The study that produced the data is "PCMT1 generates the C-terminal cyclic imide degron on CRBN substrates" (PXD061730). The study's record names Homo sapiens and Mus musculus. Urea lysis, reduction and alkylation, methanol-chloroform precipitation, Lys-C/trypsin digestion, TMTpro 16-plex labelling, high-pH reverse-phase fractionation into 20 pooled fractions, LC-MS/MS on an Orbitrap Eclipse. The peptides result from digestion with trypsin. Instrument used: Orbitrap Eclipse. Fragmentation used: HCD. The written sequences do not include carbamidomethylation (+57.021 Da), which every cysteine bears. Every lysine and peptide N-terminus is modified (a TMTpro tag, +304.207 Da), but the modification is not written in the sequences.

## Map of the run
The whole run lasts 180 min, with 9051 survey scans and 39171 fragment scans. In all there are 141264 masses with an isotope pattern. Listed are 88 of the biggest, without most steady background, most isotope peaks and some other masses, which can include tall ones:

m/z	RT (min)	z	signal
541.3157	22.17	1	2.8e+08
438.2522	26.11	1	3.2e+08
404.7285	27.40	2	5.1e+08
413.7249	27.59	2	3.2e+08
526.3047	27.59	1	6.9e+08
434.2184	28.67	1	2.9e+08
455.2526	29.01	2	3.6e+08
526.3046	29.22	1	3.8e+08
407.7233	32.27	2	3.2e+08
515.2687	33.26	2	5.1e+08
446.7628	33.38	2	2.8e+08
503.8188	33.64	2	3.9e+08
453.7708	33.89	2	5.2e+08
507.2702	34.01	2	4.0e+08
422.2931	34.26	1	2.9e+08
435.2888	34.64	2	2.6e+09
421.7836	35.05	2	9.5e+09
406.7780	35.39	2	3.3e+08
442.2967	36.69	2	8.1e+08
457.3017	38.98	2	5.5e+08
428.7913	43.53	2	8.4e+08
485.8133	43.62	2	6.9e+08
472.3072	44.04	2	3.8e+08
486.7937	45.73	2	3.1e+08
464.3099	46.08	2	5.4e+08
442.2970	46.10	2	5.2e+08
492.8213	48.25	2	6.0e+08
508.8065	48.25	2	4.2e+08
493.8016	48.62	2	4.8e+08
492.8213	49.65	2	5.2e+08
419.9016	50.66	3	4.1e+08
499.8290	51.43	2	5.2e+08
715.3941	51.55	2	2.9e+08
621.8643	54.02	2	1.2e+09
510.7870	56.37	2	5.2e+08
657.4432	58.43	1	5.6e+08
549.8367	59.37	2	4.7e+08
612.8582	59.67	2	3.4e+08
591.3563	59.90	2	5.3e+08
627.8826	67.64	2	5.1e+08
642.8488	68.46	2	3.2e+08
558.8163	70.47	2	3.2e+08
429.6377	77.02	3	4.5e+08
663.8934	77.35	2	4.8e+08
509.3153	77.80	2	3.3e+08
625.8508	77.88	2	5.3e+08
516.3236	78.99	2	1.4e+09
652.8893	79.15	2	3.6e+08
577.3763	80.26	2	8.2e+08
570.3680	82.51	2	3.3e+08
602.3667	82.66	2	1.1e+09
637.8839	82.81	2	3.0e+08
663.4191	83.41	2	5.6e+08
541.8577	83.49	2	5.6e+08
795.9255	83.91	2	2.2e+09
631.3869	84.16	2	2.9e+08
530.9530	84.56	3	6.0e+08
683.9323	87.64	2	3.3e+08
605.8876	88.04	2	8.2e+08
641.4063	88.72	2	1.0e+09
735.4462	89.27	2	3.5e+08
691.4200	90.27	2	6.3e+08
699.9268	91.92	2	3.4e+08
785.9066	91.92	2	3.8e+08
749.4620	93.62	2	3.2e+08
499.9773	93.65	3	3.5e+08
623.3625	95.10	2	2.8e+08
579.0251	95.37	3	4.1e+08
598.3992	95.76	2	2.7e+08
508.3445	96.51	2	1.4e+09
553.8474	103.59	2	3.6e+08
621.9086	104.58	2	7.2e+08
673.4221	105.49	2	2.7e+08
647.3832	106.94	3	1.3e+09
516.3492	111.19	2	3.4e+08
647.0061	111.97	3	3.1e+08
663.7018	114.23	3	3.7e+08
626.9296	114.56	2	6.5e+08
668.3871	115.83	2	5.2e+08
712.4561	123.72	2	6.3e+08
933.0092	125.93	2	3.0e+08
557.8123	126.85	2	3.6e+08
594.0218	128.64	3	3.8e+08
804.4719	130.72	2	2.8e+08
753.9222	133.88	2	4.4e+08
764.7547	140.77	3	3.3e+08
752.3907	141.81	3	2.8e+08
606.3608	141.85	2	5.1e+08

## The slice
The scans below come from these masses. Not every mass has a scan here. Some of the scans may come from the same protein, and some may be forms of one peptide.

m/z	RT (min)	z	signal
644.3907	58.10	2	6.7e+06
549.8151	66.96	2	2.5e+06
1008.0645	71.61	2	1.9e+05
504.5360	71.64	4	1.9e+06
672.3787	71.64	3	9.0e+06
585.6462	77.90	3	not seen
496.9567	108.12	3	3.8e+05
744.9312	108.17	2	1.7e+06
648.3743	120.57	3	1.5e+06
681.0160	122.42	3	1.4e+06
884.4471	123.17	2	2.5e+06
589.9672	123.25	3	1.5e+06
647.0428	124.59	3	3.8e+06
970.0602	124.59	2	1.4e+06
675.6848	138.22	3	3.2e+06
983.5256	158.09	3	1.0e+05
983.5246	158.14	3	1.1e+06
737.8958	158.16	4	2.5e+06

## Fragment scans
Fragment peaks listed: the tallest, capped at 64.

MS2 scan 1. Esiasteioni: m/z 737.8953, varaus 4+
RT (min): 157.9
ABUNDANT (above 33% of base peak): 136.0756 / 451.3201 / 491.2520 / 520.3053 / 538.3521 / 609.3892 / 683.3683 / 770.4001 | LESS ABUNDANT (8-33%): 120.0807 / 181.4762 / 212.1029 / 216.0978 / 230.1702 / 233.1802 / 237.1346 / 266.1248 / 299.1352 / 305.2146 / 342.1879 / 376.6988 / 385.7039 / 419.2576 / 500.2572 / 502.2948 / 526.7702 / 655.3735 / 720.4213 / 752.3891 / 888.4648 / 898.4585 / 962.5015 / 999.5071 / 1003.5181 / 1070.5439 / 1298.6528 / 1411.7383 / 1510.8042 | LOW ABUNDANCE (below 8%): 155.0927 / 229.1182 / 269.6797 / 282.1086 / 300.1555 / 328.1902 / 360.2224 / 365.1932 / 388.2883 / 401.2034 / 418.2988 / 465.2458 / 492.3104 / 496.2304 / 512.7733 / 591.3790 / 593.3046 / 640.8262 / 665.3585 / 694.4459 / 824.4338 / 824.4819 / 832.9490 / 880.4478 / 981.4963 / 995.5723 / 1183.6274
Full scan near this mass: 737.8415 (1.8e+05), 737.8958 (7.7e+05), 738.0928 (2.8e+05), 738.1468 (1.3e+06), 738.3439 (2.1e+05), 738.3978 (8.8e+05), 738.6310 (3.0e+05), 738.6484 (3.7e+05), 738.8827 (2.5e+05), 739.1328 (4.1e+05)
Top hit: NTYSQTALDIVHQFTTSQASK (secure)
Source protein: Caskin-1 (Caskin1, Q6P9K8)
Assigned peaks: 120.0807 -> immonium F, 136.0756 -> immonium Y, 216.0978 -> int(SQ), 229.1182 -> int(LD), 237.1346 -> int(VH), 266.1248 -> int(HQ), 269.6797 -> y2++, 300.1555 -> int(ALD), 305.2146 -> whole tag, 360.2224 -> y4-H2O++, 365.1932 -> int(VHQ), 401.2034 -> int(TALD), 419.2576 -> b1, 451.3201 -> y1, 465.2458 -> int(DIVH), 492.3104 -> a2, 502.2948 -> b2-H2O, 520.3053 -> b2, 538.3521 -> y2, 591.3790 -> y3-H2O, 609.3892 -> y3, 655.3735 -> a3, 665.3585 -> b3-H2O, 683.3683 -> b3, 720.4213 -> y4-NH3, 752.3891 -> b4-H2O, 770.4001 -> b4, 824.4338 -> b12++, 824.4819 -> y5, 880.4478 -> b5-H2O, 888.4648 -> b13++, 898.4585 -> b5, 981.4963 -> b6-H2O, 999.5071 -> b6, 1003.5181 -> b15-H2O++, 1070.5439 -> b7, 1183.6274 -> b8, 1298.6528 -> b9, 1411.7383 -> b10, 1510.8042 -> b11

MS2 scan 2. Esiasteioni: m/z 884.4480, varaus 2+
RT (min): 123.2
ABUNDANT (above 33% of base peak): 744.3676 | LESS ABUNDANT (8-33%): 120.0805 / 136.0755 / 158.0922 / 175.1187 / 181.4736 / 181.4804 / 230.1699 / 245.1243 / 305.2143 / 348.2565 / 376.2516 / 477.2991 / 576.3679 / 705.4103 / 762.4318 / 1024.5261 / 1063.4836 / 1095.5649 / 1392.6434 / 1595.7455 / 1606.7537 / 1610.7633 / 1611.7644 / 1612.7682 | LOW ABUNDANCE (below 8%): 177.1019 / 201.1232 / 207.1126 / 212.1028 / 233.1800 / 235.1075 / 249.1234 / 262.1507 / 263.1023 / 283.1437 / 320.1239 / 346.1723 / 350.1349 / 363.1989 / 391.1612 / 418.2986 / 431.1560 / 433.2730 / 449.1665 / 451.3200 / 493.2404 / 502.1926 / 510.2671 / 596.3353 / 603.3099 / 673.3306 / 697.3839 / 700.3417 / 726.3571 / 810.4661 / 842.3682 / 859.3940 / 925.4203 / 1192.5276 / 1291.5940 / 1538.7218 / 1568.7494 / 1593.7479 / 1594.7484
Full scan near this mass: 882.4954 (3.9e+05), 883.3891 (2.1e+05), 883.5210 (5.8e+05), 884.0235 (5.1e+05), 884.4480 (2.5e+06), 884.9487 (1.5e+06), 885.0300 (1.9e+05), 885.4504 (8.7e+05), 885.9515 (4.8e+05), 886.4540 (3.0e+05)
Top hit: ATVEGFDAYFTSR (secure)
Source protein: Metabotropic glutamate receptor 7 (Grm7, Q68ED2)
Assigned peaks: 120.0805 -> immonium F, 136.0755 -> immonium Y, 158.0922 -> y1-NH3, 175.1187 -> y1, 201.1232 -> int(TV), 207.1126 -> int(AY-CO), 235.1075 -> int(AY), 245.1243 -> y2-NH3, 249.1234 -> int(FT), 262.1507 -> y2, 263.1023 -> int(FD), 305.2143 -> whole tag, 320.1239 -> int(GFD), 346.1723 -> y3-NH3, 348.2565 -> a1, 350.1349 -> int(DAY), 363.1989 -> y3, 376.2516 -> b1, 391.1612 -> int(GFDA), 449.1665 -> int(EGFD), 477.2991 -> b2, 493.2404 -> y4-NH3, 510.2671 -> y4, 576.3679 -> b3, 673.3306 -> y5, 705.4103 -> b4, 726.3571 -> y6-H2O, 744.3676 -> y6, 762.4318 -> b5, 842.3682 -> y7-NH3, 859.3940 -> y7, 1024.5261 -> b7, 1063.4836 -> y9, 1095.5649 -> b8, 1192.5276 -> y10, 1291.5940 -> y11, 1392.6434 -> y12

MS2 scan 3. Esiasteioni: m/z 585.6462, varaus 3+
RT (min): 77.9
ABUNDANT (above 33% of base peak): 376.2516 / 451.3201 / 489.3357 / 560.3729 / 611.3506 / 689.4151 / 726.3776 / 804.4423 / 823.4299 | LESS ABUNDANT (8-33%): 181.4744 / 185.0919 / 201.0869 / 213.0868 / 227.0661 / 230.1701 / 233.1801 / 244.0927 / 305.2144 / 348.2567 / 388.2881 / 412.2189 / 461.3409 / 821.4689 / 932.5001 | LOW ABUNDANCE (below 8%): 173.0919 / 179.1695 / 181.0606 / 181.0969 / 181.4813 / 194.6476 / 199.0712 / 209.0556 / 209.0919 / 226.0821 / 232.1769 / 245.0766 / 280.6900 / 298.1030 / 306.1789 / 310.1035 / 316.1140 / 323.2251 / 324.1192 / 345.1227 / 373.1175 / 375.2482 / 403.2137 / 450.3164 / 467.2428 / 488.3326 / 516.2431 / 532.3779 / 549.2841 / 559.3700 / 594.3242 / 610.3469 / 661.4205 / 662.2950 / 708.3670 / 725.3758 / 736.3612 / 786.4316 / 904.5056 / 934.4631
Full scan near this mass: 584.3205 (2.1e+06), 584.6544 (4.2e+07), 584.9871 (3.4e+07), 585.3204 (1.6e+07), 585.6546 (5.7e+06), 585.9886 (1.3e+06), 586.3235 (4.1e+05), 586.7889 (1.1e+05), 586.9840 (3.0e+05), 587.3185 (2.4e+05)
Top hit: ALAEDQPDCK (secure)
Source protein: D-ribitol-5-phosphate cytidylyltransferase (Crppa, Q5RJG7)
Assigned peaks: 173.0919 -> int(AE-CO), 185.0919 -> int(PD-CO), 201.0869 -> int(AE), 213.0868 -> int(PD), 227.0661 -> int(ED-H2O), 244.0927 -> int(DQ), 245.0766 -> int(ED), 298.1030 -> int(AED-H2O), 305.2144 -> whole tag, 306.1789 -> y2++, 316.1140 -> int(AED), 348.2567 -> a1, 373.1175 -> int(PDC), 376.2516 -> b1, 403.2137 -> y4-H2O++, 412.2189 -> y4++, 451.3201 -> y1, 461.3409 -> a2, 467.2428 -> y5-H2O++, 489.3357 -> b2, 532.3779 -> a3, 560.3729 -> b3, 594.3242 -> y2-NH3, 611.3506 -> y2, 661.4205 -> a4, 689.4151 -> b4, 708.3670 -> y3-H2O, 726.3776 -> y3, 786.4316 -> b5-H2O, 804.4423 -> b5, 823.4299 -> y4, 904.5056 -> a6, 932.5001 -> b6, 934.4631 -> y5-NH3

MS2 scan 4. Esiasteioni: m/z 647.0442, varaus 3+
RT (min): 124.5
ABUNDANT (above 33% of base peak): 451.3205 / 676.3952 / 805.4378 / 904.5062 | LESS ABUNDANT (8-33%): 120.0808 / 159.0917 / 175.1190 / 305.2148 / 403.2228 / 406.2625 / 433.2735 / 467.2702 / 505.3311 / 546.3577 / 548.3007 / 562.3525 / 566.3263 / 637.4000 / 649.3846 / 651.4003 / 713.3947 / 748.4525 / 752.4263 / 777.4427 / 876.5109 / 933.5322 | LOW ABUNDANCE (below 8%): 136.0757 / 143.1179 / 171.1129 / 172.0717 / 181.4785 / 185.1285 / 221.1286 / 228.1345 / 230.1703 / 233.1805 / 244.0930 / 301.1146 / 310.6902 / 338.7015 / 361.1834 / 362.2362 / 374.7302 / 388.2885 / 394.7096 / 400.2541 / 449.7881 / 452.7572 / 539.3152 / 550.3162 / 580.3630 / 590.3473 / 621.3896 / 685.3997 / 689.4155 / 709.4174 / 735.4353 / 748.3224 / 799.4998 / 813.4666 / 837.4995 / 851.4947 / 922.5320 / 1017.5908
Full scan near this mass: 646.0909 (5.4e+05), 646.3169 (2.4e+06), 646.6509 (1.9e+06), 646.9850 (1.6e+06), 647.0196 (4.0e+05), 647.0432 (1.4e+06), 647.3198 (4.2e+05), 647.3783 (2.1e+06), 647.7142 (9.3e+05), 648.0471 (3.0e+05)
Top hit: TVGNEVIAVDWK (secure)
Source protein: Isoform 2 of Protein FAM131B (Fam131b, Q3TY60-2) (or a close relative)
Assigned peaks: 143.1179 -> int(AV-CO), 159.0917 -> immonium W, 171.1129 -> int(AV), 172.0717 -> int(GN), 185.1285 -> int(IA), 244.0930 -> int(NE), 301.1146 -> int(GNE), 305.2148 -> whole tag, 310.6902 -> y2-NH3++, 406.2625 -> b1, 451.3205 -> y1, 505.3311 -> b2, 562.3525 -> b3, 637.4000 -> y2, 676.3952 -> b4, 752.4263 -> y3, 777.4427 -> a5, 805.4378 -> b5, 851.4947 -> y4, 876.5109 -> a6, 904.5062 -> b6, 922.5320 -> y5, 1017.5908 -> b7

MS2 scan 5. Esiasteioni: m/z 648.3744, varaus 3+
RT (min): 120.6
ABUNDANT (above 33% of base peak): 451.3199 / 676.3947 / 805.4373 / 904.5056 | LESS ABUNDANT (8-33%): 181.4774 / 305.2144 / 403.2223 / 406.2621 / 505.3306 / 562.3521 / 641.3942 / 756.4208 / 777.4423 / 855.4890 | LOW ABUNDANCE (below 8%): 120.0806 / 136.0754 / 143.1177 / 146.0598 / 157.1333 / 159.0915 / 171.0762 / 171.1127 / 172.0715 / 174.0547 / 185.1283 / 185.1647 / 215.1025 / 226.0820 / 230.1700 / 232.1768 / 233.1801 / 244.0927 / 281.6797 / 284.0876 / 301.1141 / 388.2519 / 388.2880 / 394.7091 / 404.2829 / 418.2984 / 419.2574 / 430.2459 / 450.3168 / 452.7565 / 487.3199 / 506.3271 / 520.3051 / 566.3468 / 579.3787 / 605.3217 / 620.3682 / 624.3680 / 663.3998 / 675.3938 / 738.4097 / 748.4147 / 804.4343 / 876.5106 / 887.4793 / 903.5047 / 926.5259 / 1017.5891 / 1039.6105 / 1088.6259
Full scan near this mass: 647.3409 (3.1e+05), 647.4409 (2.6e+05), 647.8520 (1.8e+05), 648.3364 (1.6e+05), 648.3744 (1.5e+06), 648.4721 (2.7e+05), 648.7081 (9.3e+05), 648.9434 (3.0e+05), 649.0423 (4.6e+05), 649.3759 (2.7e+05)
Against scan 4, the neutral mass is about 3.99 Da heavier. Recurring here: that scan's b1, b2, b3, b4, b5, b6, b7 and y1. Shifted by that mass: that scan's y2 to 641.3942, y3 to 756.4208, y4 to 855.4890, y5 to 926.5259.
Top hit: TVGNEVIAVDW(+3.99)K (probable)
Source protein: Isoform 2 of Protein FAM131B (Fam131b, Q3TY60-2) (or a close relative)
Assigned peaks: 143.1177 -> int(AV-CO), 157.1333 -> int(IA-CO), 159.0915 -> immonium W, 171.1127 -> int(AV), 172.0715 -> int(GN), 185.1283 -> int(IA), 215.1025 -> int(VD), 226.0820 -> int(NE-H2O), 244.0927 -> int(NE), 301.1141 -> int(GNE), 305.2144 -> whole tag, 406.2621 -> b1, 451.3199 -> y1, 487.3199 -> b2-H2O, 505.3306 -> b2, 520.3051 -> y6++, 562.3521 -> b3, 624.3680 -> y2-NH3, 641.3942 -> y2, 676.3947 -> b4, 738.4097 -> y3-H2O, 756.4208 -> y3, 777.4423 -> a5, 805.4373 -> b5, 855.4890 -> y4, 876.5106 -> a6, 887.4793 -> b6-NH3, 904.5056 -> b6, 926.5259 -> y5, 1017.5891 -> b7, 1039.6105 -> y6, 1088.6259 -> b8

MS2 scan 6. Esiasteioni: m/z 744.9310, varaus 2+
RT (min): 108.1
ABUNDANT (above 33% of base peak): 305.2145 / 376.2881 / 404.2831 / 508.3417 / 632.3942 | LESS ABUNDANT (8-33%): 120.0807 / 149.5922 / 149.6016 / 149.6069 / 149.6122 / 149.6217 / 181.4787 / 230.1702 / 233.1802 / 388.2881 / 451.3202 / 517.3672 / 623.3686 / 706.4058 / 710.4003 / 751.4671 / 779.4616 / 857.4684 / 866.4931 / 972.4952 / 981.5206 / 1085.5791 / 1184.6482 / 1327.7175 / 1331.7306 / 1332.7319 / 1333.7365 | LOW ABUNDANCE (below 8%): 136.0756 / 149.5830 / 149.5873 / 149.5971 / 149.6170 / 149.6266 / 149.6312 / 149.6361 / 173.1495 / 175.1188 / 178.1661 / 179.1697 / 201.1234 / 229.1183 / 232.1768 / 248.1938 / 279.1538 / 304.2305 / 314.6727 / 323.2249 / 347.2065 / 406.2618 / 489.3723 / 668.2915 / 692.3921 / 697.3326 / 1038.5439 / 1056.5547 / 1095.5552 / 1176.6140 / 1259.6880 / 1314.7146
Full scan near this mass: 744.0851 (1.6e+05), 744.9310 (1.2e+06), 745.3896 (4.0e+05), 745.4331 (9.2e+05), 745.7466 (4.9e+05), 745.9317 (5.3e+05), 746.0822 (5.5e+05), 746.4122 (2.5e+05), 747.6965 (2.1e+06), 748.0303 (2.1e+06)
Top hit: VIDFSDGK (secure)
Source protein: V-set and transmembrane domain-containing protein 2-like protein (VSTM2L, Q96N03, Homo sapiens)
Assigned peaks: 120.0807 -> immonium F, 201.1234 -> int(ID-CO), 229.1183 -> int(ID), 305.2145 -> whole tag, 376.2881 -> a1, 404.2831 -> b1, 451.3202 -> y1, 489.3723 -> a2, 508.3417 -> y2, 517.3672 -> b2, 623.3686 -> y3, 632.3942 -> b3, 692.3921 -> y4-H2O, 710.4003 -> y4, 751.4671 -> a4, 779.4616 -> b4, 857.4684 -> y5, 866.4931 -> b5, 972.4952 -> y6, 981.5206 -> b6, 1038.5439 -> b7, 1085.5791 -> y7

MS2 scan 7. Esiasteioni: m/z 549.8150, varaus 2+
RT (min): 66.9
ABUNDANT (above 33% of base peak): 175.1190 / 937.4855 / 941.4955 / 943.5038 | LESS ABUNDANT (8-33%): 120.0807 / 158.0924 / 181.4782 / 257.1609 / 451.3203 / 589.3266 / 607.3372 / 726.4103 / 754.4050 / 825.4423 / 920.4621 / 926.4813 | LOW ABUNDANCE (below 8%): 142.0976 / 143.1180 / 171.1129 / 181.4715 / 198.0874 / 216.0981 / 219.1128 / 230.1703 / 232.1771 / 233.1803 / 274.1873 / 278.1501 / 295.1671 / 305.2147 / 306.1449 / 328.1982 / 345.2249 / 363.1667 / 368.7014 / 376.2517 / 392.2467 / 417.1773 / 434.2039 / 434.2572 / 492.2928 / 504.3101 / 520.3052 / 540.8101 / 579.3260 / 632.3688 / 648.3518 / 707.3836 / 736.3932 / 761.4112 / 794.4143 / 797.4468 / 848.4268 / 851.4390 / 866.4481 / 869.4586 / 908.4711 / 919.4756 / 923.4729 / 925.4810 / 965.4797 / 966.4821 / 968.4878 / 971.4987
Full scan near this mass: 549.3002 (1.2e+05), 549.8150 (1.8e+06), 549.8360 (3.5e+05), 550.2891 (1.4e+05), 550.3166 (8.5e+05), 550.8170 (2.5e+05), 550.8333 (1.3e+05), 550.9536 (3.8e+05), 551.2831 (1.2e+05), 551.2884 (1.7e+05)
Top hit: SQSFAVR (secure)
Source protein: Caskin-1 (Caskin1, Q6P9K8)
Assigned peaks: 120.0807 -> immonium F, 158.0924 -> y1-NH3, 175.1190 -> y1, 257.1609 -> y2-NH3, 274.1873 -> y2, 305.2147 -> whole tag, 306.1449 -> int(SFA), 328.1982 -> y3-NH3, 345.2249 -> y3, 363.1667 -> int(QSF), 392.2467 -> b1, 434.2039 -> int(QSFA), 492.2928 -> y4, 520.3052 -> b2, 540.8101 -> prec-H2O++, 579.3260 -> y5, 589.3266 -> b3-H2O, 607.3372 -> b3, 707.3836 -> y6, 726.4103 -> a4, 736.3932 -> b4-H2O, 754.4050 -> b4, 797.4468 -> a5, 825.4423 -> b5

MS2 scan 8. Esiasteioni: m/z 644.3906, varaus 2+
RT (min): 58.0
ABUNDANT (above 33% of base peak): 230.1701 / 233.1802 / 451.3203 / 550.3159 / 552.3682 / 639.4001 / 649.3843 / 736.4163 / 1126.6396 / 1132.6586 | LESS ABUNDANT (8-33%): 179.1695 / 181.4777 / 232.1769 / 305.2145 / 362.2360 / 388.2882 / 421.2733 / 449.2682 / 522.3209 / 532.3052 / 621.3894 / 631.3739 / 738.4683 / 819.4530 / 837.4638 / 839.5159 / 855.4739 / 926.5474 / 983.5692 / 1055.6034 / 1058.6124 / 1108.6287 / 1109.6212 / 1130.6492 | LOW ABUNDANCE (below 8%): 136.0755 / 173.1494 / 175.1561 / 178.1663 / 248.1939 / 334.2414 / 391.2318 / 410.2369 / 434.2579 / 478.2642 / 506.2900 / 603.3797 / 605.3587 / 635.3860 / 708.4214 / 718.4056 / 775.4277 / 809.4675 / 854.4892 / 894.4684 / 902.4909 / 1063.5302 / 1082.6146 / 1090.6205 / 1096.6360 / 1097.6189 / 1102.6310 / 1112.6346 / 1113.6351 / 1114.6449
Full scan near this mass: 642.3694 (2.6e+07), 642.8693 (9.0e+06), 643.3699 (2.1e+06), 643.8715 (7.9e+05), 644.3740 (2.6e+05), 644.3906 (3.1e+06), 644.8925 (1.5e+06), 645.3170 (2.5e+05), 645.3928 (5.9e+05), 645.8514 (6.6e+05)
Top hit: GSTVSTK (secure)
Source protein: CLIP-associating protein 1 (Clasp1, Q80TV8)
Assigned peaks: 305.2145 -> whole tag, 334.2414 -> a1, 362.2360 -> b1, 421.2733 -> a2, 449.2682 -> b2, 451.3203 -> y1, 522.3209 -> a3, 532.3052 -> b3-H2O, 550.3159 -> b3, 552.3682 -> y2, 621.3894 -> y3-H2O, 631.3739 -> b4-H2O, 635.3860 -> prec-H2O++, 639.4001 -> y3, 649.3843 -> b4, 708.4214 -> a5, 718.4056 -> b5-H2O, 736.4163 -> b5, 738.4683 -> y4, 809.4675 -> a6, 819.4530 -> b6-H2O, 837.4638 -> b6, 839.5159 -> y5, 926.5474 -> y6

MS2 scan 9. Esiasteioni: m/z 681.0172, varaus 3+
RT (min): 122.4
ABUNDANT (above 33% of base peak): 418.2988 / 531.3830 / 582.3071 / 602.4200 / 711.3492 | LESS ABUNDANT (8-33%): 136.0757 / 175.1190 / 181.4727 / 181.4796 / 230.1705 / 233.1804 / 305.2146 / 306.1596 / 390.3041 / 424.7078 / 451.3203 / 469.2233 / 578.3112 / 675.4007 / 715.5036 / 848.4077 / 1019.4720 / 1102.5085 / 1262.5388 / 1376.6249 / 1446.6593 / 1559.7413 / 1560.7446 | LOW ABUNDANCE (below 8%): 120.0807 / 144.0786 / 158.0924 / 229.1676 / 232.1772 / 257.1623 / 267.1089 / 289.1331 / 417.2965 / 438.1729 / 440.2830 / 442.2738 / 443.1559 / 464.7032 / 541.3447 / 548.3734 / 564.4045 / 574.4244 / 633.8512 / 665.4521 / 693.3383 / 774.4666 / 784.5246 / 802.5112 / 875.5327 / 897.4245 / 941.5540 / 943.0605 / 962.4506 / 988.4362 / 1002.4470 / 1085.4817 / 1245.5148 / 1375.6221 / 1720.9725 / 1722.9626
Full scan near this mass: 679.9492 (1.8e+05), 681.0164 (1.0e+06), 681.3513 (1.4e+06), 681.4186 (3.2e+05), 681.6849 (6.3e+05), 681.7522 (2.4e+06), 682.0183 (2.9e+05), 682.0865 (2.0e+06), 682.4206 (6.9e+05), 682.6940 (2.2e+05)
Top hit: ILALCM(+15.99)GNHELYMR (secure)
Source protein: Moesin (Msn, P26041) (or a close relative)
Assigned peaks: 136.0757 -> immonium Y, 158.0924 -> y1-NH3, 175.1190 -> y1, 267.1089 -> int(HE), 289.1331 -> y2-NH3, 305.2146 -> whole tag, 306.1596 -> y2, 390.3041 -> a1, 418.2988 -> b1, 424.7078 -> y6++, 438.1729 -> int(GNHE), 469.2233 -> y3, 531.3830 -> b2, 574.4244 -> a3, 582.3071 -> y4, 602.4200 -> b3, 693.3383 -> y5-H2O, 711.3492 -> y5, 715.5036 -> b4, 848.4077 -> y6, 875.5327 -> b5, 962.4506 -> y7, 1002.4470 -> y8-NH3, 1019.4720 -> y8, 1102.5085 -> y9-CH4SO, 1262.5388 -> y10-CH4SO, 1375.6221 -> y11-CH4SO, 1376.6249 -> y11-CH4SO iso1, 1446.6593 -> y12-CH4SO, 1559.7413 -> y13-CH4SO, 1560.7446 -> y13-CH4SO iso1

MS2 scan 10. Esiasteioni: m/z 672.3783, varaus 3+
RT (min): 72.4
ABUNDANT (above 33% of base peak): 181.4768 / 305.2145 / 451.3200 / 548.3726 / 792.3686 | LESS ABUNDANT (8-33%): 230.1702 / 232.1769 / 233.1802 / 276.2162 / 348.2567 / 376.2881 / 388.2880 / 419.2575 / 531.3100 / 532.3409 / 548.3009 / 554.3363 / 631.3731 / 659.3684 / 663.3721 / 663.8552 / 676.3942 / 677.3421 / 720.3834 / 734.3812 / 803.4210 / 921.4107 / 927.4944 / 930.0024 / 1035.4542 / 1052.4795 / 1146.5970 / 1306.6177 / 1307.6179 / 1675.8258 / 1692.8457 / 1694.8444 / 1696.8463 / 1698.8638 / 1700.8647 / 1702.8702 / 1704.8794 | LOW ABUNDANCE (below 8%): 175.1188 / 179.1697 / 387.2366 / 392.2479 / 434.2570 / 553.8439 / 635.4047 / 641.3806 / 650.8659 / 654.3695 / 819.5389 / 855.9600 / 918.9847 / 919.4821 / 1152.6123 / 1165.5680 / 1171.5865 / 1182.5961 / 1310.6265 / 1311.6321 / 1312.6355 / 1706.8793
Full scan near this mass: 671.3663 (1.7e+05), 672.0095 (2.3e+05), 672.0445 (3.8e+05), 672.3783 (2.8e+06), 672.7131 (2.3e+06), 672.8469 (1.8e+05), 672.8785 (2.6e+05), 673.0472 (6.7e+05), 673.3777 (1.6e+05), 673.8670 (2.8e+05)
Top hit: NEEDENKPK (secure)
Source protein: Uncharacterized protein KIAA0513 (Kiaa0513, Q8R0A7)
Assigned peaks: 305.2145 -> whole tag, 419.2575 -> b1, 451.3200 -> y1, 548.3009 -> b2, 548.3726 -> y2, 676.3942 -> int(ENK), 677.3421 -> b3, 734.3812 -> b7++, 792.3686 -> b4, 921.4107 -> b5, 1035.4542 -> b6

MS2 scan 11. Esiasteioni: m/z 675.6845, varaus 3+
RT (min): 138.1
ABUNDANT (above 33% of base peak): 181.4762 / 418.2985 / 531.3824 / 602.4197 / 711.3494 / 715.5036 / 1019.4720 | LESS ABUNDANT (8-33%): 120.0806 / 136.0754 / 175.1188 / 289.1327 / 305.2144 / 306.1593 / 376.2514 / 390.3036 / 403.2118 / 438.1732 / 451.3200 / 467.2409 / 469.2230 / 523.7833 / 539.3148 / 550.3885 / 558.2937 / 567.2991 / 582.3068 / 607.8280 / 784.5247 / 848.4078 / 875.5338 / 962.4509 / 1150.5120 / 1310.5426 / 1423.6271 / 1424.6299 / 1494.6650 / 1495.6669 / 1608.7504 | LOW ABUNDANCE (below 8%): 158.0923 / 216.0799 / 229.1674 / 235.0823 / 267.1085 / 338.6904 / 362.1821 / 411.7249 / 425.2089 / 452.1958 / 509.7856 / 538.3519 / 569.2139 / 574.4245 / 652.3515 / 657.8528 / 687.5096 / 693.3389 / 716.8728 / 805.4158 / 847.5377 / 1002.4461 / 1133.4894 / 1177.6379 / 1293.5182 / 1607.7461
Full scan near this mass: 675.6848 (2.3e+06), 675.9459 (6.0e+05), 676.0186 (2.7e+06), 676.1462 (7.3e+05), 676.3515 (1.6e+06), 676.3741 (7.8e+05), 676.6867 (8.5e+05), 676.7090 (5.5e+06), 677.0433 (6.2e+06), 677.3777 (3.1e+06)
Relative to scan 9, this peptide measures about 16.00 Da lighter. The peaks in common include that scan's y1, y2, y3, y4, y5, y6, y7 and y8.
Top hit: ILALCMGNHELYMR (secure)
Source protein: Moesin (Msn, P26041) (or a close relative)
Assigned peaks: 136.0754 -> immonium Y, 158.0923 -> y1-NH3, 175.1188 -> y1, 267.1085 -> int(HE), 289.1327 -> y2-NH3, 305.2144 -> whole tag, 306.1593 -> y2, 390.3036 -> a1, 418.2985 -> b1, 438.1732 -> int(GNHE), 452.1958 -> y3-NH3, 469.2230 -> y3, 531.3824 -> b2, 574.4245 -> a3, 582.3068 -> y4, 602.4197 -> b3, 657.8528 -> b9++, 687.5096 -> a4, 693.3389 -> y5-H2O, 711.3494 -> y5, 715.5036 -> b4, 847.5377 -> a5, 848.4078 -> y6, 875.5338 -> b5, 962.4509 -> y7, 1002.4461 -> y8-NH3, 1019.4720 -> y8, 1133.4894 -> y9-NH3, 1150.5120 -> y9, 1177.6379 -> b8, 1293.5182 -> y10-NH3, 1310.5426 -> y10, 1423.6271 -> y11, 1424.6299 -> y11 iso1, 1494.6650 -> y12, 1495.6669 -> y12 iso1, 1607.7461 -> y13, 1608.7504 -> y13 iso1

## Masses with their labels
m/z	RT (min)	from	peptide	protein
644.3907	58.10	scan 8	GSTVSTK	Clasp1
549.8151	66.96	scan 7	SQSFAVR	Caskin1
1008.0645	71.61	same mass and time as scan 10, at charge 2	NEEDENKPK	Kiaa0513
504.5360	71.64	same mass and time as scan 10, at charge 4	NEEDENKPK	Kiaa0513
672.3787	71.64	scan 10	NEEDENKPK	Kiaa0513
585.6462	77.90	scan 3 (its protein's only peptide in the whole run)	ALAEDQPDCK	Crppa (rests on one peptide)
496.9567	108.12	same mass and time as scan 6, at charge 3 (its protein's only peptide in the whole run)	VIDFSDGK	VSTM2L (rests on one peptide)
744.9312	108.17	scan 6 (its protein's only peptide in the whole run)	VIDFSDGK	VSTM2L (rests on one peptide)
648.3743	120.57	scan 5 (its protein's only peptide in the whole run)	TVGNEVIAVDW(+3.99)K	Fam131b (or a close relative) (rests on one peptide)
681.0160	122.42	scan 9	ILALCM(+15.99)GNHELYMR	Msn (or a close relative)
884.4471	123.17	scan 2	ATVEGFDAYFTSR	Grm7
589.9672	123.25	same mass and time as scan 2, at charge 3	ATVEGFDAYFTSR	Grm7
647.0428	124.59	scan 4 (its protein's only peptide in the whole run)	TVGNEVIAVDWK	Fam131b (or a close relative) (rests on one peptide)
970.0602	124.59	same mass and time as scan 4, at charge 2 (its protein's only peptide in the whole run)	TVGNEVIAVDWK	Fam131b (or a close relative) (rests on one peptide)
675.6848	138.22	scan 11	ILALCMGNHELYMR	Msn (or a close relative)
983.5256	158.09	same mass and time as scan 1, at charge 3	NTYSQTALDIVHQFTTSQASK	Caskin1
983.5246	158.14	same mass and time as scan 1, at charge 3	NTYSQTALDIVHQFTTSQASK	Caskin1
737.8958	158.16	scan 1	NTYSQTALDIVHQFTTSQASK	Caskin1

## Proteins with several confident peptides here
- Scans 1 and 7: 2 peptides of Caskin-1 (Caskin1, Q6P9K8). These scans cover residues 251-271 and 935-941 of its 1431 residues.